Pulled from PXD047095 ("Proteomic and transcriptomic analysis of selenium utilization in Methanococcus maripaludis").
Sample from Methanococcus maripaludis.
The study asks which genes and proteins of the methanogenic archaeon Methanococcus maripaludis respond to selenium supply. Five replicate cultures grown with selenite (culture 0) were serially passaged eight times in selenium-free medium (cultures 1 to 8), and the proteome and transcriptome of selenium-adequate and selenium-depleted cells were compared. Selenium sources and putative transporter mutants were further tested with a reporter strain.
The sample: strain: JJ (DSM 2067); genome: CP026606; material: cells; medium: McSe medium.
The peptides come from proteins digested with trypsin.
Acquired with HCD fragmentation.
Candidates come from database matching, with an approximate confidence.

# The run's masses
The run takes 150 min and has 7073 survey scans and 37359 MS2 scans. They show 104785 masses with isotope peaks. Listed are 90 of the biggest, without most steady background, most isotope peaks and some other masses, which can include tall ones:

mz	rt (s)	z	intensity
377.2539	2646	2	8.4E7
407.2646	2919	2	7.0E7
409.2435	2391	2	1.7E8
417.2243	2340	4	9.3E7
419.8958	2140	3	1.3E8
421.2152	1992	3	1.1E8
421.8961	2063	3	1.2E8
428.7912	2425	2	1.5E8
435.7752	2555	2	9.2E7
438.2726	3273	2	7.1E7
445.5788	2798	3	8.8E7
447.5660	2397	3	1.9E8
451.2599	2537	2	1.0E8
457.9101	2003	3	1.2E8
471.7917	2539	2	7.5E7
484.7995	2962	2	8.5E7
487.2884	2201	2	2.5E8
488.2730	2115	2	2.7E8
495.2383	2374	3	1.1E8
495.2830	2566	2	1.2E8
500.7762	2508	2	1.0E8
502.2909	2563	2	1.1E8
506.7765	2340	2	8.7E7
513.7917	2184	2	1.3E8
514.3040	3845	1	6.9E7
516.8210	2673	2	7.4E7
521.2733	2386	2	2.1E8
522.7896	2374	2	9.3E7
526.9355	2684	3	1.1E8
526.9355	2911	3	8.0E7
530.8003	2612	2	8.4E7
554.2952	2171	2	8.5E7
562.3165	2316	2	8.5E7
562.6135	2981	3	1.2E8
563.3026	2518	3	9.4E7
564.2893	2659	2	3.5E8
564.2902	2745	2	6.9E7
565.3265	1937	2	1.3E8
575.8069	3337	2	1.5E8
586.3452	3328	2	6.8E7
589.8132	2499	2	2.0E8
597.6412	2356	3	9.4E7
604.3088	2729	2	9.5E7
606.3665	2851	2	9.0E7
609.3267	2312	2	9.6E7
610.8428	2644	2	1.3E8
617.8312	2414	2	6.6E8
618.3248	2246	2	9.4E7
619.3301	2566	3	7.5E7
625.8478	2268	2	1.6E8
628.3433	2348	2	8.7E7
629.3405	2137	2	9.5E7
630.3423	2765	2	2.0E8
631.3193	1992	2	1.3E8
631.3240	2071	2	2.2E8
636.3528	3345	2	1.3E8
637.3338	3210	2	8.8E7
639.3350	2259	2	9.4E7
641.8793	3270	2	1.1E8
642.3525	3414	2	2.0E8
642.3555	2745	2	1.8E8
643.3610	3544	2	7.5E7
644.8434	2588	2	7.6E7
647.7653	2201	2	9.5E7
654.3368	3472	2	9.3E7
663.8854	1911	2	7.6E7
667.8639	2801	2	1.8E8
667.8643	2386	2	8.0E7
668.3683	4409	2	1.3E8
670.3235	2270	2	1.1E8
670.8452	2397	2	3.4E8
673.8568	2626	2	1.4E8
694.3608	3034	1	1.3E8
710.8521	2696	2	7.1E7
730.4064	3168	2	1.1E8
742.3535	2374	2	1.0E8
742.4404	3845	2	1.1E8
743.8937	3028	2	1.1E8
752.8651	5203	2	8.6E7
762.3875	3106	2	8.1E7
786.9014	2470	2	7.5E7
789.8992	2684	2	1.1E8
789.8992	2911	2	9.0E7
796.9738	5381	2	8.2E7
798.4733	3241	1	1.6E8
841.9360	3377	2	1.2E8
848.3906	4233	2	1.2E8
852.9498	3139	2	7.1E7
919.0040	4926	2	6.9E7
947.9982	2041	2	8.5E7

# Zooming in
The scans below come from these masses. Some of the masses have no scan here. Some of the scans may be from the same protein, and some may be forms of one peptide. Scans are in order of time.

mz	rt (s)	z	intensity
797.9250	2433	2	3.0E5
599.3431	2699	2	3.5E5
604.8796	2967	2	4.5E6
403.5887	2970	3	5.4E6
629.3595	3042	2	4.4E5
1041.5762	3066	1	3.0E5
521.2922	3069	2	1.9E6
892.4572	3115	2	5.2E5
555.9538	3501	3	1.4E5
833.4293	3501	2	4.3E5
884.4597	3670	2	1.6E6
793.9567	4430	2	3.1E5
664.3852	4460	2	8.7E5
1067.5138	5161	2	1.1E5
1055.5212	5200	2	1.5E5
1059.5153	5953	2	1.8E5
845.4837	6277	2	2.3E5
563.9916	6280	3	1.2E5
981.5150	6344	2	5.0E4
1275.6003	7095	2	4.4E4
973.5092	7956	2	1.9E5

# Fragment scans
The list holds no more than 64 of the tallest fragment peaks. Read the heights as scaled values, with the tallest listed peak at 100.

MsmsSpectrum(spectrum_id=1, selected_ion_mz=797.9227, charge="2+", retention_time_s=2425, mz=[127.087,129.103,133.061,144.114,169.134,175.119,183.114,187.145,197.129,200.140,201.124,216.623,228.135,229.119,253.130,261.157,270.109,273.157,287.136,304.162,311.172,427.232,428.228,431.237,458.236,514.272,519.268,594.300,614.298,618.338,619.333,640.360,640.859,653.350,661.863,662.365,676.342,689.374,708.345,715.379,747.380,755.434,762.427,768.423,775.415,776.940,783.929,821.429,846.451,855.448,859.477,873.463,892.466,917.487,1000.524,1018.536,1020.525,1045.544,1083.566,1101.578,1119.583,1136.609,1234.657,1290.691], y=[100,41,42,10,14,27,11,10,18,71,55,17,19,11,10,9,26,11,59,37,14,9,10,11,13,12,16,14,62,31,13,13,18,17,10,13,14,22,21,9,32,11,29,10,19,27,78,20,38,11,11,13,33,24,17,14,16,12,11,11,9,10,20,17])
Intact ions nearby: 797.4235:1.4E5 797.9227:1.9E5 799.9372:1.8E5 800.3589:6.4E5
Identified fragments: nothing assigned
Candidate: unknown

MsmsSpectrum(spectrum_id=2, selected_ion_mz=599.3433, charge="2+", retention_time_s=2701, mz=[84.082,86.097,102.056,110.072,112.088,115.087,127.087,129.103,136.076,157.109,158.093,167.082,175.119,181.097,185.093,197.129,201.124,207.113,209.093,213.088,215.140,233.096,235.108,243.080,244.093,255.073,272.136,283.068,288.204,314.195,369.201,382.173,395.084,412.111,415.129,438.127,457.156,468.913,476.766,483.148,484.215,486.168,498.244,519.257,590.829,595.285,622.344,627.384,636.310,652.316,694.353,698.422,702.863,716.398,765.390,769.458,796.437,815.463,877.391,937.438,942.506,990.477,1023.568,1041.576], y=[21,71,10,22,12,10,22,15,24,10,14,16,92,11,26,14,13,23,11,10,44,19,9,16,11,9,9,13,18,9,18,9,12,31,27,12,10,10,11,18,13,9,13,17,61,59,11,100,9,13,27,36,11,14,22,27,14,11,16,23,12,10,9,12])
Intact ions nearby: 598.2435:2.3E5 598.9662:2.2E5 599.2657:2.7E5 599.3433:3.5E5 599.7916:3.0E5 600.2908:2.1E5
Identified fragments: 86.097 [immonium L/I], 112.088 [immonium R-NH3], 136.076 [immonium Y], 157.109 [y1-H2O], 158.093 [y1-NH3], 175.119 [y1], 272.136 [y2-NH3], 590.829 [precursor-NH3++], 796.437 [b6], 942.506 [y7], 1023.568 [b8], 1041.576 [y8]
Candidate: RVYYTLINR (confident, 99%)

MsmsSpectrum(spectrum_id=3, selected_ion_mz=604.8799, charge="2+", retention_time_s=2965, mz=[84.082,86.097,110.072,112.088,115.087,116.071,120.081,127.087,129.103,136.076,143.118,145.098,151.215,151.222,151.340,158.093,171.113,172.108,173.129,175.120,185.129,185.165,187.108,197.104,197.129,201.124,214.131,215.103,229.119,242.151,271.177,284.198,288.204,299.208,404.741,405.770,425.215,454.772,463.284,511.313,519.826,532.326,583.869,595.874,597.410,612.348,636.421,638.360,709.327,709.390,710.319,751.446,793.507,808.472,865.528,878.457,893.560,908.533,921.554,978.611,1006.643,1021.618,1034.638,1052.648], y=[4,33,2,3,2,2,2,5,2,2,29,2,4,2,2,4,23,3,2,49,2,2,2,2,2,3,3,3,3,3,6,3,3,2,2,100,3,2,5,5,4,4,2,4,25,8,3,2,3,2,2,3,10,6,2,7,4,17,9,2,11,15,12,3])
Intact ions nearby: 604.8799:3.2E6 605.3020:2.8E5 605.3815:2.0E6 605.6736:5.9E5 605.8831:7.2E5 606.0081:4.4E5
Identified fragments: 86.097 [immonium L/I], 112.088 [immonium R-NH3], 143.118 [a2], 158.093 [y1-NH3], 171.113 [b2], 175.120 [y1], 197.129 [internal-PV], 201.124 [internal-LD-CO], 214.131 [internal-GR], 229.119 [internal-LD], 271.177 [y2-NH3], 284.198 [b3], 288.204 [y2], 299.208 [y5++], 404.741 [b8++], 405.770 [y7++], 454.772 [y8-NH3++], 463.284 [y8++], 511.313 [y9-NH3++], 519.826 [y9++], 595.874 [precursor-H2O++], 597.410 [y5], 612.348 [b6], 793.507 [y7-NH3], 808.472 [b8], 893.560 [a9], 908.533 [y8-NH3], 921.554 [b9], 1006.643 [a10], 1021.618 [y9-NH3], 1034.638 [b10]
Candidate: AVLDGRPVIIR (confident, 99%)

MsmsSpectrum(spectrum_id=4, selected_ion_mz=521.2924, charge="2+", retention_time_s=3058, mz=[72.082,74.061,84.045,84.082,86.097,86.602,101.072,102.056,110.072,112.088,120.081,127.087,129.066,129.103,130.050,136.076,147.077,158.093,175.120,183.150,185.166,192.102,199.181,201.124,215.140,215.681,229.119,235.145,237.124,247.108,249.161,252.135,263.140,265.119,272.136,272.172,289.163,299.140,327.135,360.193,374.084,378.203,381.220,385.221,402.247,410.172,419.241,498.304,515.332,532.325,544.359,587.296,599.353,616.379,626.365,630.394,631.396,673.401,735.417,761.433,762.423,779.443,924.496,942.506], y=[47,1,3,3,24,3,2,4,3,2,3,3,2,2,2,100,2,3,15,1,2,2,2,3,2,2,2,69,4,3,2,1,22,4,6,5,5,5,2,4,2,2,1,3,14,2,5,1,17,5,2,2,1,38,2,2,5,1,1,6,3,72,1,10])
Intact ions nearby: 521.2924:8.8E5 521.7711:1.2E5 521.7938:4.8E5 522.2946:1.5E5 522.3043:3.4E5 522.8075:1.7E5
Identified fragments: 72.082 [immonium V], 74.061 [immonium T], 86.097 [immonium L/I], 112.088 [immonium R-NH3], 136.076 [immonium Y], 158.093 [y1-NH3], 175.120 [y1], 215.140 [internal-TL], 235.145 [a2], 237.124 [internal-YT-CO], 247.108 [internal-YT-H2O], 263.140 [b2], 265.119 [internal-YT], 272.136 [y2-NH3], 289.163 [y2], 299.140 [internal-YY-CO], 327.135 [internal-YY], 360.193 [internal-YTL-H2O], 378.203 [internal-YTL], 381.220 [y6-H2O++], 385.221 [y3-NH3], 402.247 [y3], 498.304 [y4-NH3], 515.332 [y4], 599.353 [y5-NH3], 616.379 [y5], 735.417 [b6-H2O], 761.433 [y6-H2O], 762.423 [y6-NH3], 779.443 [y6], 924.496 [y7-H2O], 942.506 [y7]
Candidate: VYYTLINR (confident, 99%)

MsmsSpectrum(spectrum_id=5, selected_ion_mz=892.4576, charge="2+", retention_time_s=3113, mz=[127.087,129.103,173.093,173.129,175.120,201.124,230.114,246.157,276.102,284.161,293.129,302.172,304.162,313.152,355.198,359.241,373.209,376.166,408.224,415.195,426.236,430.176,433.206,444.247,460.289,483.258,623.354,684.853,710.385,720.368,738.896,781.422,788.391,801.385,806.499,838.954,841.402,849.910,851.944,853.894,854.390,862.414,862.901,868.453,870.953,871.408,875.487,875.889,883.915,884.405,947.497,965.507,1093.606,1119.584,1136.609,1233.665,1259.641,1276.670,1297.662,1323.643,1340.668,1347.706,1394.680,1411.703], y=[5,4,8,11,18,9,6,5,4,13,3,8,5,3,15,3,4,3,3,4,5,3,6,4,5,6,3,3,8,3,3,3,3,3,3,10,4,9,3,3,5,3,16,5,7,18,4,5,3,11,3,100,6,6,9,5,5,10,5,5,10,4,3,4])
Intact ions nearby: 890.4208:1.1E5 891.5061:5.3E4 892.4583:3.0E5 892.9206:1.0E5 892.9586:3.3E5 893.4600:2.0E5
Identified fragments: 173.093 [internal-TA], 173.129 [a2], 175.120 [y1], 201.124 [b2], 246.157 [y2], 276.102 [internal-AGM[+15.9949]], 284.161 [b3-H2O], 302.172 [b3], 355.198 [b4-H2O], 359.241 [y3], 373.209 [b4], 376.166 [internal-GM[+15.9949]K[+43.0058]], 426.236 [b5-H2O], 444.247 [b5], 460.289 [y4], 483.258 [y9++], 623.354 [y5], 710.385 [y6], 781.422 [y7], 868.453 [y8], 947.497 [y9-H2O], 965.507 [y9], 1119.584 [y10-NH3], 1136.609 [y10], 1276.670 [y12-CH4SO], 1323.643 [y12-NH3], 1340.668 [y12], 1347.706 [y13-CH4SO], 1394.680 [y13-NH3], 1411.703 [y13]
Candidate: SLTAAGM[+15.9949]K[+43.0058]PSASYTLAR (fairly confident, 90%)

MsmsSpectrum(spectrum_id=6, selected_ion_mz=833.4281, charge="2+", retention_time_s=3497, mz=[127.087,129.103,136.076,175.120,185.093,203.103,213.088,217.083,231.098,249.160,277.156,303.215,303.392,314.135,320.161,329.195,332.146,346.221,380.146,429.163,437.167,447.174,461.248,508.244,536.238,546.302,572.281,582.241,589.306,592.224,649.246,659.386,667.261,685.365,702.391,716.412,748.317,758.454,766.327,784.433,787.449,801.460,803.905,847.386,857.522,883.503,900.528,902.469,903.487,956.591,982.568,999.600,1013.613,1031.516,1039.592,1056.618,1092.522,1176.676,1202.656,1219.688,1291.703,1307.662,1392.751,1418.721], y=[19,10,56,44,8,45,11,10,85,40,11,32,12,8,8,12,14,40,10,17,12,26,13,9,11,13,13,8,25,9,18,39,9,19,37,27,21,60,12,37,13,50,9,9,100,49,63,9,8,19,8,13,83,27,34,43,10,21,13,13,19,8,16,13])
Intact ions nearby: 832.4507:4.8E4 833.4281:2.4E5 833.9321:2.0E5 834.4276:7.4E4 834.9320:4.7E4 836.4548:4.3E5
Identified fragments: 136.076 [immonium Y], 175.120 [y1], 203.103 [a2], 213.088 [b2-H2O], 217.083 [internal-TD], 231.098 [b2], 314.135 [b3-H2O], 320.161 [internal-YGV], 329.195 [y2-NH3], 332.146 [b3], 346.221 [y2], 380.146 [internal-TDY], 429.163 [b4-H2O], 437.167 [internal-TDYG], 447.174 [b4], 461.248 [y3], 572.281 [y4-NH3], 589.306 [y4], 592.224 [b5-H2O], 649.246 [b6-H2O], 667.261 [b6], 685.365 [y5-NH3], 702.391 [y5], 748.317 [b7-H2O], 766.327 [b7], 784.433 [y6-NH3], 801.460 [y6], 847.386 [b8-H2O], 883.503 [y7-NH3], 900.528 [y7], 982.568 [y8-NH3], 999.600 [y8], 1039.592 [y9-NH3], 1056.618 [y9], 1202.656 [y10-NH3], 1219.688 [y10], 1418.721 [y12-NH3]
Candidate: TETDYGVVVIQDK[+43.0058]R (fairly confident, 90%)

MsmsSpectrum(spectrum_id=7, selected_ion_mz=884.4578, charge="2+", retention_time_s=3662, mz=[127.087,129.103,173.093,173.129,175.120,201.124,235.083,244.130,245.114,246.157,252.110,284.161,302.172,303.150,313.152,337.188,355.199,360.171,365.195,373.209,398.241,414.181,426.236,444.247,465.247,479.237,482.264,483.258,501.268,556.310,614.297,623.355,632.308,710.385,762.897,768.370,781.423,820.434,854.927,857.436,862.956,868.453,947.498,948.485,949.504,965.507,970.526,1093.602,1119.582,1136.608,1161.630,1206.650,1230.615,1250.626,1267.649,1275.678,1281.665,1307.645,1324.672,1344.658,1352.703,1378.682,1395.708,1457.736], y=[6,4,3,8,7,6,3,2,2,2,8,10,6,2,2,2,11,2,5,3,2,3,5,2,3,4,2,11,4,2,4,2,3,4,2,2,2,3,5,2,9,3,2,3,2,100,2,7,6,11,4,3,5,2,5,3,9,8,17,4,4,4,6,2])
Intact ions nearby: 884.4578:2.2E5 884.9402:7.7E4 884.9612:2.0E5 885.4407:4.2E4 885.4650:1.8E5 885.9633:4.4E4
Against scan 5, the neutral mass is about 16.00 Da lighter. Shared peaks include that scan's y2, y5, y6, y7, y8, y9, y9++ and y10. Moved by the same mass: scan 5's y12 to 1324.672, y13 to 1395.708.
Identified fragments: 173.093 [internal-TA], 173.129 [a2], 175.120 [y1], 201.124 [b2], 244.130 [internal-TAA], 246.157 [y2], 284.161 [b3-H2O], 302.172 [b3], 303.150 [internal-MK[+43.0058]], 355.199 [b4-H2O], 360.171 [internal-GMK[+43.0058]], 373.209 [b4], 426.236 [b5-H2O], 444.247 [b5], 483.258 [y9++], 501.268 [b6], 614.297 [b7-H2O], 623.355 [y5], 632.308 [b7], 710.385 [y6], 781.423 [y7], 868.453 [y8], 947.498 [y9-H2O], 948.485 [y9-NH3], 965.507 [y9], 1119.582 [y10-NH3], 1136.608 [y10], 1250.626 [y11-NH3], 1267.649 [y11], 1307.645 [y12-NH3], 1324.672 [y12], 1378.682 [y13-NH3], 1395.708 [y13]
Candidate: SLTAAGMK[+43.0058]PSASYTLAR (fairly confident, 90%)

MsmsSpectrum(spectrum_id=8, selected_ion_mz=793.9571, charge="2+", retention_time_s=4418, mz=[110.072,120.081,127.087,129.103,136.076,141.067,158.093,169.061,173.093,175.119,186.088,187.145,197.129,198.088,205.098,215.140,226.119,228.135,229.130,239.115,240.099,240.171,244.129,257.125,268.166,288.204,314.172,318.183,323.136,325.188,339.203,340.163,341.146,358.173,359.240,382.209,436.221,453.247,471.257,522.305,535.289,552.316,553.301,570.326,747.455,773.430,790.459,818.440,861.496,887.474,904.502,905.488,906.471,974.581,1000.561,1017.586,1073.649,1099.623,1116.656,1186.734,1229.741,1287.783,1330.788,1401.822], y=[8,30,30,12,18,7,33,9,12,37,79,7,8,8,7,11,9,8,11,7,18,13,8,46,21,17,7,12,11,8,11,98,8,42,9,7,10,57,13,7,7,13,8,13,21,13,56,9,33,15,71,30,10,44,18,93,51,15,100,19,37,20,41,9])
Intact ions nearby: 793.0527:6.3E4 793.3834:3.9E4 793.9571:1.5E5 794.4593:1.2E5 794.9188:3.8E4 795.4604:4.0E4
Identified fragments: 136.076 [immonium Y], 158.093 [a2], 169.061 [b2-NH3], 173.093 [internal-AT], 175.119 [y1], 186.088 [b2], 187.145 [internal-TI-CO], 197.129 [internal-TI-H2O], 215.140 [internal-TI], 226.119 [internal-AAT-H2O], 228.135 [internal-IN], 229.130 [a3], 239.115 [b3-H2O], 240.099 [b3-NH3], 244.129 [internal-AAT], 257.125 [b3], 288.204 [y2], 325.188 [internal-INP], 340.163 [b4-H2O], 341.146 [b4-NH3], 358.173 [b4], 359.240 [y3], 453.247 [b5-H2O], 471.257 [b5], 522.305 [y4], 552.316 [b6-H2O], 553.301 [b6-NH3], 570.326 [b6], 773.430 [y6-NH3], 790.459 [y6], 887.474 [y7-NH3], 904.502 [y7], 1000.561 [y8-NH3], 1017.586 [y8], 1099.623 [y9-NH3], 1116.656 [y9], 1229.741 [y10], 1330.788 [y11], 1401.822 [y12]
Candidate: NAATIVINPK[+43.0058]YALR (fairly confident, 90%)

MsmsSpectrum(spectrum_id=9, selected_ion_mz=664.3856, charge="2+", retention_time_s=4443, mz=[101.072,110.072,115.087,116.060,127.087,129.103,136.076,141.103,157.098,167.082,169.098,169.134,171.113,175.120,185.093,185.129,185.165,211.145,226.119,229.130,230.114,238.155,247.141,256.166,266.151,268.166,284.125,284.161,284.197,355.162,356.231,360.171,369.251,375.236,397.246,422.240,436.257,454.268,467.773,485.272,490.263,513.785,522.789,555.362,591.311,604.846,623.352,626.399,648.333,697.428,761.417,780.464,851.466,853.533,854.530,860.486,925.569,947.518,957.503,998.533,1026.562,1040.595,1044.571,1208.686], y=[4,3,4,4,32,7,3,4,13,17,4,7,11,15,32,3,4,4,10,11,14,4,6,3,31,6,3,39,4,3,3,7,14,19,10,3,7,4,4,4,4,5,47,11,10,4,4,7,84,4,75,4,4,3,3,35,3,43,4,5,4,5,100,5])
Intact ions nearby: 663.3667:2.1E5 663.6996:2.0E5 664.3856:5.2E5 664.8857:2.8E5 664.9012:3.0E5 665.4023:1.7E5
Identified fragments: 157.098 [internal-PS-CO], 167.082 [internal-PS-H2O], 171.113 [b2], 175.120 [y1], 185.093 [internal-PS], 211.145 [internal-IP], 266.151 [internal-PSV-H2O], 268.166 [internal-GIP], 284.161 [internal-PSV], 284.197 [b3], 375.236 [y3], 397.246 [internal-IPSV], 454.268 [internal-PSVIG], 490.263 [y4], 513.785 [y10-H2O++], 522.789 [y10++], 591.311 [y5], 648.333 [y6], 761.417 [y7], 860.486 [y8], 947.518 [y9], 1026.562 [y10-H2O], 1044.571 [y10]
Candidate: LGIPSVIGTDSIR (confident, 99%)

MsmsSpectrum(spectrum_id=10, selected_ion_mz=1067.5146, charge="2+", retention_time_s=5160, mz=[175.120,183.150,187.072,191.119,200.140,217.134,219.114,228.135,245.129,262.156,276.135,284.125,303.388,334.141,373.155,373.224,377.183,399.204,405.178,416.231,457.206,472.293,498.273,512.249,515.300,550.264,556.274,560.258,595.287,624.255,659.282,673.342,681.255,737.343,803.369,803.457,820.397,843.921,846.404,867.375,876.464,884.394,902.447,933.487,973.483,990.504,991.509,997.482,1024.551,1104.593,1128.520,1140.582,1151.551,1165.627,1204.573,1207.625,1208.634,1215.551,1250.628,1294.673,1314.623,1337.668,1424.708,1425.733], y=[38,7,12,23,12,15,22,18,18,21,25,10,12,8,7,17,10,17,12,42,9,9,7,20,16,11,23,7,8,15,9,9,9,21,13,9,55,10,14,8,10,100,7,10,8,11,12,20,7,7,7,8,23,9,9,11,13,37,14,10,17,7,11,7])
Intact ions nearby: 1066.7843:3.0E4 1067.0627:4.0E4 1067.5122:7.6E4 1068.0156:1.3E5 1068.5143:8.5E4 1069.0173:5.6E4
Identified fragments: 191.119 [a2], 219.114 [b2], 276.135 [b3], 284.125 [internal-GEP], 334.141 [internal-FGE], 373.155 [internal-PQM[+15.9949]], 377.183 [a4], 405.178 [b4], 416.231 [internal-PFK[+43.0058]], 512.249 [y4], 515.300 [internal-PFK[+43.0058]V], 595.287 [y5-CH4SO], 624.255 [internal-PQM[+15.9949]HN], 659.282 [y5], 737.343 [internal-PQM[+15.9949]HNL], 803.369 [b7-NH3], 820.397 [b7], 867.375 [y7-NH3], 884.394 [y7], 902.447 [b8-NH3], 933.487 [y8-CH4SO], 997.482 [y8], 1128.520 [y9], 1151.551 [y10-CH4SO], 1215.551 [y10], 1250.628 [b11], 1314.623 [y11]
Candidate: AFGEPFK[+43.0058]VSMLPQM[+15.9949]HNLE (fairly confident, 90%)

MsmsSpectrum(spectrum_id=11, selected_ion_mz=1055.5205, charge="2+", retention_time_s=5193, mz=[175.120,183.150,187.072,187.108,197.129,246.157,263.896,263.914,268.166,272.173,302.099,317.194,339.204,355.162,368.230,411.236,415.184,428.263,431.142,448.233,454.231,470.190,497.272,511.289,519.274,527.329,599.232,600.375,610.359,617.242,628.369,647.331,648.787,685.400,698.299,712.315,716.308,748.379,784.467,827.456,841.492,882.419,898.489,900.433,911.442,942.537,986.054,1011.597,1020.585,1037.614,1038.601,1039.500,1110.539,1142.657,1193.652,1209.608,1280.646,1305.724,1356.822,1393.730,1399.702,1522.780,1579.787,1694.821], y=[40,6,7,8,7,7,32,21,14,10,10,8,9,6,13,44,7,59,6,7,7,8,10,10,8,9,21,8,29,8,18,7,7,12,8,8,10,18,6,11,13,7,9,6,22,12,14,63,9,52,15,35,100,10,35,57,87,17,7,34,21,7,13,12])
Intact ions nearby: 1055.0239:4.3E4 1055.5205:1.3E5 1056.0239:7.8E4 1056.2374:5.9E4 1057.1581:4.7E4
Identified fragments: 175.120 [y1], 187.072 [internal-GE], 187.108 [b2], 246.157 [y2], 268.166 [b3-H2O], 302.099 [internal-EDG], 317.194 [y3], 415.184 [internal-DGEI], 431.142 [internal-EDGE], 448.233 [y4], 519.274 [y5], 647.331 [y6], 698.299 [b7-H2O], 716.308 [b7], 748.379 [y7], 882.419 [b9-H2O], 900.433 [b9], 911.442 [y8], 1039.500 [y9], 1110.539 [y10], 1209.608 [y11], 1280.646 [y12], 1393.730 [y13], 1522.780 [y14], 1579.787 [y15], 1694.821 [y16]
Candidate: VSVEDGEIAVAQYTQAMAAR picked at isotope +1 (confident, 99%)

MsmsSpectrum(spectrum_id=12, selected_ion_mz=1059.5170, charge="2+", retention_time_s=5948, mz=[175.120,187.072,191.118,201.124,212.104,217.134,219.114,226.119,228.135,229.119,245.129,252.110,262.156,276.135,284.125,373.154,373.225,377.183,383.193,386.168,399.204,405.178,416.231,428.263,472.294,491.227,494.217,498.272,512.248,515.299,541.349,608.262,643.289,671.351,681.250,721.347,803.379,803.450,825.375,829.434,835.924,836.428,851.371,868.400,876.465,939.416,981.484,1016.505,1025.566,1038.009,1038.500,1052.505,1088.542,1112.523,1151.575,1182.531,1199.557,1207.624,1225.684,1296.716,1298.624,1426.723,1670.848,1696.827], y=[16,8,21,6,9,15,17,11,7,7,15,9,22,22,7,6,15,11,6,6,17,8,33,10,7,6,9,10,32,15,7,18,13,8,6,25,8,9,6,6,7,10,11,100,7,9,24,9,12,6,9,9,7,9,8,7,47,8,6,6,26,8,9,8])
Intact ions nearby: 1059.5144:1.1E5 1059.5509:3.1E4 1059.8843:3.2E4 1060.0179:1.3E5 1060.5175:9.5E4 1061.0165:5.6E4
Identified fragments: nothing assigned
Candidate: no peptide assigned

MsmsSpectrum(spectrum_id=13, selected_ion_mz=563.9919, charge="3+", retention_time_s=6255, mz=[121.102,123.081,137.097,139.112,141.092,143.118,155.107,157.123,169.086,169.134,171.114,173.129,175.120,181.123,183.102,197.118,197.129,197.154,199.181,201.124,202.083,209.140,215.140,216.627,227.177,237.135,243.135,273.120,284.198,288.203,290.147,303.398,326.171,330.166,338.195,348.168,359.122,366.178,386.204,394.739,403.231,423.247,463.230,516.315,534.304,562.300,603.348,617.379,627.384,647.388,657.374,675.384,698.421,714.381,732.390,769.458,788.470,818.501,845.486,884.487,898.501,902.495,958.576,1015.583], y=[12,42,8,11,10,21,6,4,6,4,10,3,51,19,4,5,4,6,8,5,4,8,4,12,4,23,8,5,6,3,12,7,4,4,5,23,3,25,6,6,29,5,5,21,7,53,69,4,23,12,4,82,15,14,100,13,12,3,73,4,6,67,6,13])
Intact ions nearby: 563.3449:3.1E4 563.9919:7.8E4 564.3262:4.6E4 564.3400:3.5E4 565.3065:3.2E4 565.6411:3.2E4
Identified fragments: 143.118 [internal-LG-CO], 169.134 [internal-PV-CO], 171.114 [internal-LG], 173.129 [internal-SI-CO], 175.120 [y1], 197.129 [internal-PV], 199.181 [internal-LL-CO], 201.124 [internal-SI], 209.140 [a2], 215.140 [internal-IE-CO], 227.177 [internal-LL], 237.135 [b2], 243.135 [internal-IE], 273.120 [y2-NH3], 284.198 [internal-LLG], 290.147 [y2], 326.171 [internal-VEP], 330.166 [internal-IES], 338.195 [b6++], 348.168 [b3-H2O], 366.178 [b3], 386.204 [y3-NH3], 394.739 [b7++], 403.231 [y3], 423.247 [b8++], 463.230 [b4], 516.315 [y4], 534.304 [a5], 562.300 [b5], 603.348 [y5], 647.388 [a6], 657.374 [b6-H2O], 675.384 [b6], 714.381 [y6-H2O], 732.390 [y6], 788.470 [b7], 845.486 [b8], 884.487 [y8-H2O], 902.495 [y8], 958.576 [b9], 1015.583 [y9]
Candidate: HVEPVLLGIESIIDR (confident, 99%)

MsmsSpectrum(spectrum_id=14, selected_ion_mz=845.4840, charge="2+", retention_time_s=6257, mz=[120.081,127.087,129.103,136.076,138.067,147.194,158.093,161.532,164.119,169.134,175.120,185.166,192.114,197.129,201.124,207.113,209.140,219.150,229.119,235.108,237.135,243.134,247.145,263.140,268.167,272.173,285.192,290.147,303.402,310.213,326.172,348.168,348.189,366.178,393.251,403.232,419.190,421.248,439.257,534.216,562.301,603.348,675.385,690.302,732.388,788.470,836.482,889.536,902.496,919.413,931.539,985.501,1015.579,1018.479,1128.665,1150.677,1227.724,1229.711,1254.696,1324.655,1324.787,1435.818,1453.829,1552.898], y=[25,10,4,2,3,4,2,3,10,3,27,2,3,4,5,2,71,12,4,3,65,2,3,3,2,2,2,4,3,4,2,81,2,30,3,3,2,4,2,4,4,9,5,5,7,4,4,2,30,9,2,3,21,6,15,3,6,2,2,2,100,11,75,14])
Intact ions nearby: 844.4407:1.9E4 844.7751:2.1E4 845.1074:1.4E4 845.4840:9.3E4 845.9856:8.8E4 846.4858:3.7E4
Same neutral mass as scan 13, at another charge and at about the same time. The peaks in common include scan 13's b7, y1, y2, y3, y5, y6, y8 and y9.
Identified fragments: 158.093 [y1-NH3], 169.134 [internal-PV-CO], 175.120 [y1], 197.129 [internal-PV], 201.124 [internal-SI], 209.140 [a2], 229.119 [internal-VE], 237.135 [b2], 243.134 [internal-IE], 290.147 [y2], 310.213 [internal-PVL], 326.172 [internal-VEP], 348.168 [b3-H2O], 366.178 [b3], 403.232 [y3], 439.257 [internal-EPVL], 562.301 [b5], 603.348 [y5], 675.385 [b6], 732.388 [y6], 788.470 [b7], 836.482 [precursor-H2O++], 902.496 [y8], 1015.579 [y9], 1128.665 [y10], 1227.724 [y11], 1324.787 [y12], 1435.818 [y13-H2O], 1453.829 [y13], 1552.898 [y14]
Candidate: HVEPVLLGIESIIDR (confident, 99%)

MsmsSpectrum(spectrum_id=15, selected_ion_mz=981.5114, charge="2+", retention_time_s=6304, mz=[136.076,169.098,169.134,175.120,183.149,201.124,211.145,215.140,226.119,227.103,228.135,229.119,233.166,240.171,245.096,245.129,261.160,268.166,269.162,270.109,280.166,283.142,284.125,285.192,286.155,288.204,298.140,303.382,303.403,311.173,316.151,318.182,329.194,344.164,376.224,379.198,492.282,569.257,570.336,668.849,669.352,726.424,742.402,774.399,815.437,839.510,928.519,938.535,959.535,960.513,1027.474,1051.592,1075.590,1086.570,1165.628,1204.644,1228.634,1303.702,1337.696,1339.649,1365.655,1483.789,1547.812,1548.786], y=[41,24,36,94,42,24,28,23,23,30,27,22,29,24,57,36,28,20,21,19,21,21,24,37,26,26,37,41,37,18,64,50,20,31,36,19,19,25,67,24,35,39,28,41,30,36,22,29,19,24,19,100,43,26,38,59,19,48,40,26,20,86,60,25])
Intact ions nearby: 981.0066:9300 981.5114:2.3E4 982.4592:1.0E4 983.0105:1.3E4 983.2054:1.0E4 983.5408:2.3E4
Identified fragments: 175.120 [y1], 201.124 [b2], 288.204 [y2], 298.140 [b3-H2O], 316.151 [b3], 344.164 [internal-VPM[+15.9949]], 742.402 [y13-CH4SO++], 774.399 [y13++], 815.437 [y7], 928.519 [y8], 1075.590 [y9], 1204.644 [y10], 1303.702 [y11], 1483.789 [y13-CH4SO]
Candidate: ISDVPM[+15.9949]VEFLENLGNLR (confident, 99%)

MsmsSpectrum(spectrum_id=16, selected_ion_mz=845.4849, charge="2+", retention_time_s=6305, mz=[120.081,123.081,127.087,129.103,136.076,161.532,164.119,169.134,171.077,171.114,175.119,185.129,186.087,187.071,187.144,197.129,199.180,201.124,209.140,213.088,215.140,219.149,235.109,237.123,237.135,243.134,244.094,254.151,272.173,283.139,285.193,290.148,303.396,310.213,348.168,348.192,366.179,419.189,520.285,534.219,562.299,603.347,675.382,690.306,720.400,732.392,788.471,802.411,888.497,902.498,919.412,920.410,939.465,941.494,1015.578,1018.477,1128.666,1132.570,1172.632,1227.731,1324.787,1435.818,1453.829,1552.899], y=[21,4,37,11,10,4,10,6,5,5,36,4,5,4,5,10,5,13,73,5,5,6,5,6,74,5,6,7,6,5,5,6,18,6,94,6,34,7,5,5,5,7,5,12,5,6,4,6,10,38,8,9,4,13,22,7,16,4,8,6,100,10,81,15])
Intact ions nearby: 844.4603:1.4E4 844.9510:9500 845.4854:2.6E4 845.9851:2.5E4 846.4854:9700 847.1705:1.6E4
The same neutral mass as scan 13, at another charge. Recurring here: scan 13's b6, b7, y1, y2, y5, y6, y8 and y9.
Identified fragments: 169.134 [internal-PV-CO], 171.114 [internal-LG], 175.119 [y1], 197.129 [internal-PV], 201.124 [internal-SI], 209.140 [a2], 215.140 [internal-IE-CO], 237.135 [b2], 243.134 [internal-IE], 290.148 [y2], 310.213 [internal-PVL], 348.168 [b3-H2O], 366.179 [b3], 562.299 [b5], 603.347 [y5], 675.382 [b6], 732.392 [y6], 788.471 [b7], 902.498 [y8], 1015.578 [y9], 1128.666 [y10], 1227.731 [y11], 1324.787 [y12], 1435.818 [y13-H2O], 1453.829 [y13], 1552.899 [y14]
Candidate: HVEPVLLGIESIIDR (confident, 99%)

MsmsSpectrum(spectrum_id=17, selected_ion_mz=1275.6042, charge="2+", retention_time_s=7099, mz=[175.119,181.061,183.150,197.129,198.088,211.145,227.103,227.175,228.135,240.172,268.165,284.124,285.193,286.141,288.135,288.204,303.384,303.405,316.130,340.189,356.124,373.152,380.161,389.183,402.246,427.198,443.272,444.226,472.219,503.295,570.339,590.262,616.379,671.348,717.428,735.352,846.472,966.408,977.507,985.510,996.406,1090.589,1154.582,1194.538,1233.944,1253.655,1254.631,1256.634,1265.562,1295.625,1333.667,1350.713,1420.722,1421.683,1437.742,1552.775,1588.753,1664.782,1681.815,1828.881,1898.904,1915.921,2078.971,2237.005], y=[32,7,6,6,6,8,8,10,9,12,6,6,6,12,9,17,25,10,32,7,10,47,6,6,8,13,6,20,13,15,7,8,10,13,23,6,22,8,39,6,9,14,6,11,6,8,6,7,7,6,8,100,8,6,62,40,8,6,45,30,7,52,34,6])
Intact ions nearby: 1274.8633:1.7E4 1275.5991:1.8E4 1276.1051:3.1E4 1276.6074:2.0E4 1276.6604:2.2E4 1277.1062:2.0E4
Identified fragments: 175.119 [y1], 228.135 [internal-NL], 286.141 [internal-EGV], 288.135 [a2], 288.204 [y2], 316.130 [b2], 373.152 [b3], 402.246 [y3], 444.226 [a4], 472.219 [b4], 503.295 [y4], 616.379 [y5], 717.428 [y6], 846.472 [y7], 977.507 [y8], 1090.589 [y9], 1253.655 [y10], 1350.713 [y11], 1420.722 [y12-NH3], 1437.742 [y12], 1552.775 [y13], 1664.782 [y14-NH3], 1681.815 [y14], 1828.881 [y15], 1898.904 [y16-NH3], 1915.921 [y16], 2078.971 [y17]
Candidate: WEGVYSFEDSPYLMETLTNLR (confident, 99%)

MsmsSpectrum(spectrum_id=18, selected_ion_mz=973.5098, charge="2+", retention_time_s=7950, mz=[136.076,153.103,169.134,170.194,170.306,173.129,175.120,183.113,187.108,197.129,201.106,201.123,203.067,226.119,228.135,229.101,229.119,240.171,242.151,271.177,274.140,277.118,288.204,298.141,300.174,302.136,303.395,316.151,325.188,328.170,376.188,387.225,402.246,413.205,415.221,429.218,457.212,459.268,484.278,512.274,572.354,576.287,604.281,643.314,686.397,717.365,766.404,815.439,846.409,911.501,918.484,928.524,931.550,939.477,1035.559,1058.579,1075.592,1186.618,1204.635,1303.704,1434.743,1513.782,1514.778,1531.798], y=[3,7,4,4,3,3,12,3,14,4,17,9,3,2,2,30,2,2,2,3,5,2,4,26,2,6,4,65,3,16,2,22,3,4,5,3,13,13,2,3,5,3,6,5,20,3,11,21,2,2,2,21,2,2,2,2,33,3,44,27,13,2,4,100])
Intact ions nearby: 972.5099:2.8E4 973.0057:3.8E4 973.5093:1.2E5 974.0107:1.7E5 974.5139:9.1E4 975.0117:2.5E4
Against scan 15, this peptide measures about 16.00 Da lighter. Recurring here: that scan's b3, y1, y2, y7, y8, y9, y10 and y11. Shifted by that mass, divided by the ion's charge: scan 15's y13++ to 766.404.
Identified fragments: 169.134 [internal-VP-CO], 173.129 [a2], 175.120 [y1], 183.113 [b2-H2O], 197.129 [internal-VP], 201.106 [internal-PM-CO], 201.123 [b2], 203.067 [internal-SD], 228.135 [internal-NL], 229.101 [internal-PM], 229.119 [internal-VE], 271.177 [y2-NH3], 277.118 [internal-EF], 288.204 [y2], 298.141 [b3-H2O], 302.136 [internal-SDV], 316.151 [b3], 328.170 [internal-VPM], 376.188 [internal-VEF], 387.225 [a4], 402.246 [y3], 415.221 [b4], 457.212 [internal-PMVE], 459.268 [y4], 484.278 [a5], 512.274 [b5], 572.354 [y5], 604.281 [internal-PMVEF], 643.314 [b6], 686.397 [y6], 717.365 [internal-PMVEFL], 766.404 [y13++], 815.439 [y7], 911.501 [y8-NH3], 928.524 [y8], 1075.592 [y9], 1186.618 [y10-H2O], 1204.635 [y10], 1303.704 [y11], 1434.743 [y12], 1513.782 [y13-H2O], 1514.778 [y13-NH3], 1531.798 [y13]
Candidate: ISDVPMVEFLENLGNLR (confident, 99%)

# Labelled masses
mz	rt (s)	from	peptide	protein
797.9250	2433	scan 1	not assigned	-
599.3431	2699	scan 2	RVYYTLINR	pgk2
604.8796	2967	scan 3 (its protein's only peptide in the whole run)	AVLDGRPVIIR	RecJ-like exonuclease (A0A8T4CLQ6) (rests on one peptide)
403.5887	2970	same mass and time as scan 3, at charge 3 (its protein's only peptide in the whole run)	AVLDGRPVIIR	RecJ-like exonuclease (A0A8T4CLQ6) (rests on one peptide)
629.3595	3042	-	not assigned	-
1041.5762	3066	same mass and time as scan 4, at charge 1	VYYTLINR	pgk2
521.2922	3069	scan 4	VYYTLINR	pgk2
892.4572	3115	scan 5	SLTAAGM[+15.9949]K[+43.0058]PSASYTLAR	pgk2
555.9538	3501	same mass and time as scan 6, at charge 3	TETDYGVVVIQDK[+43.0058]R	dinG
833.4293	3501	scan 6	TETDYGVVVIQDK[+43.0058]R	dinG
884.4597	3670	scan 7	SLTAAGMK[+43.0058]PSASYTLAR	pgk2
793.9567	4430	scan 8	NAATIVINPK[+43.0058]YALR	dinG
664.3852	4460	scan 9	LGIPSVIGTDSIR	pgk2
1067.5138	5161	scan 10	AFGEPFK[+43.0058]VSMLPQM[+15.9949]HNLE	upp
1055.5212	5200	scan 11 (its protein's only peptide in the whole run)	VSVEDGEIAVAQYTQAMAAR picked at isotope +1	cobQ (rests on one peptide)
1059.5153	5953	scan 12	not assigned	-
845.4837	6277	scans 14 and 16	HVEPVLLGIESIIDR	pgk2
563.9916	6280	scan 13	HVEPVLLGIESIIDR	pgk2
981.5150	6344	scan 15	ISDVPM[+15.9949]VEFLENLGNLR	dinG
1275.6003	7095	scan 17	WEGVYSFEDSPYLMETLTNLR	upp
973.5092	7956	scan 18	ISDVPMVEFLENLGNLR	dinG

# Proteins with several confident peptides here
- Scans 2, 4, 5, 7, 9, 13, 14 and 16: 5 peptides of 2-phosphoglycerate kinase (pgk2, Q6LXC1). These scans cover residues 28-44, 66-74, 118-130 and 177-191 of its 312 residues.
- Scans 6, 8, 15 and 18: 3 peptides of ATP-dependent DNA helicase DinG (dinG, A0A2L1CCA9). These scans cover residues 209-222, 344-360 and 606-619 of its 669 residues.
- Scans 10 and 17: 2 peptides of Uracil phosphoribosyltransferase (upp, Q6LZE9). These scans cover residues 7-27 and 214-231 of its 231 residues.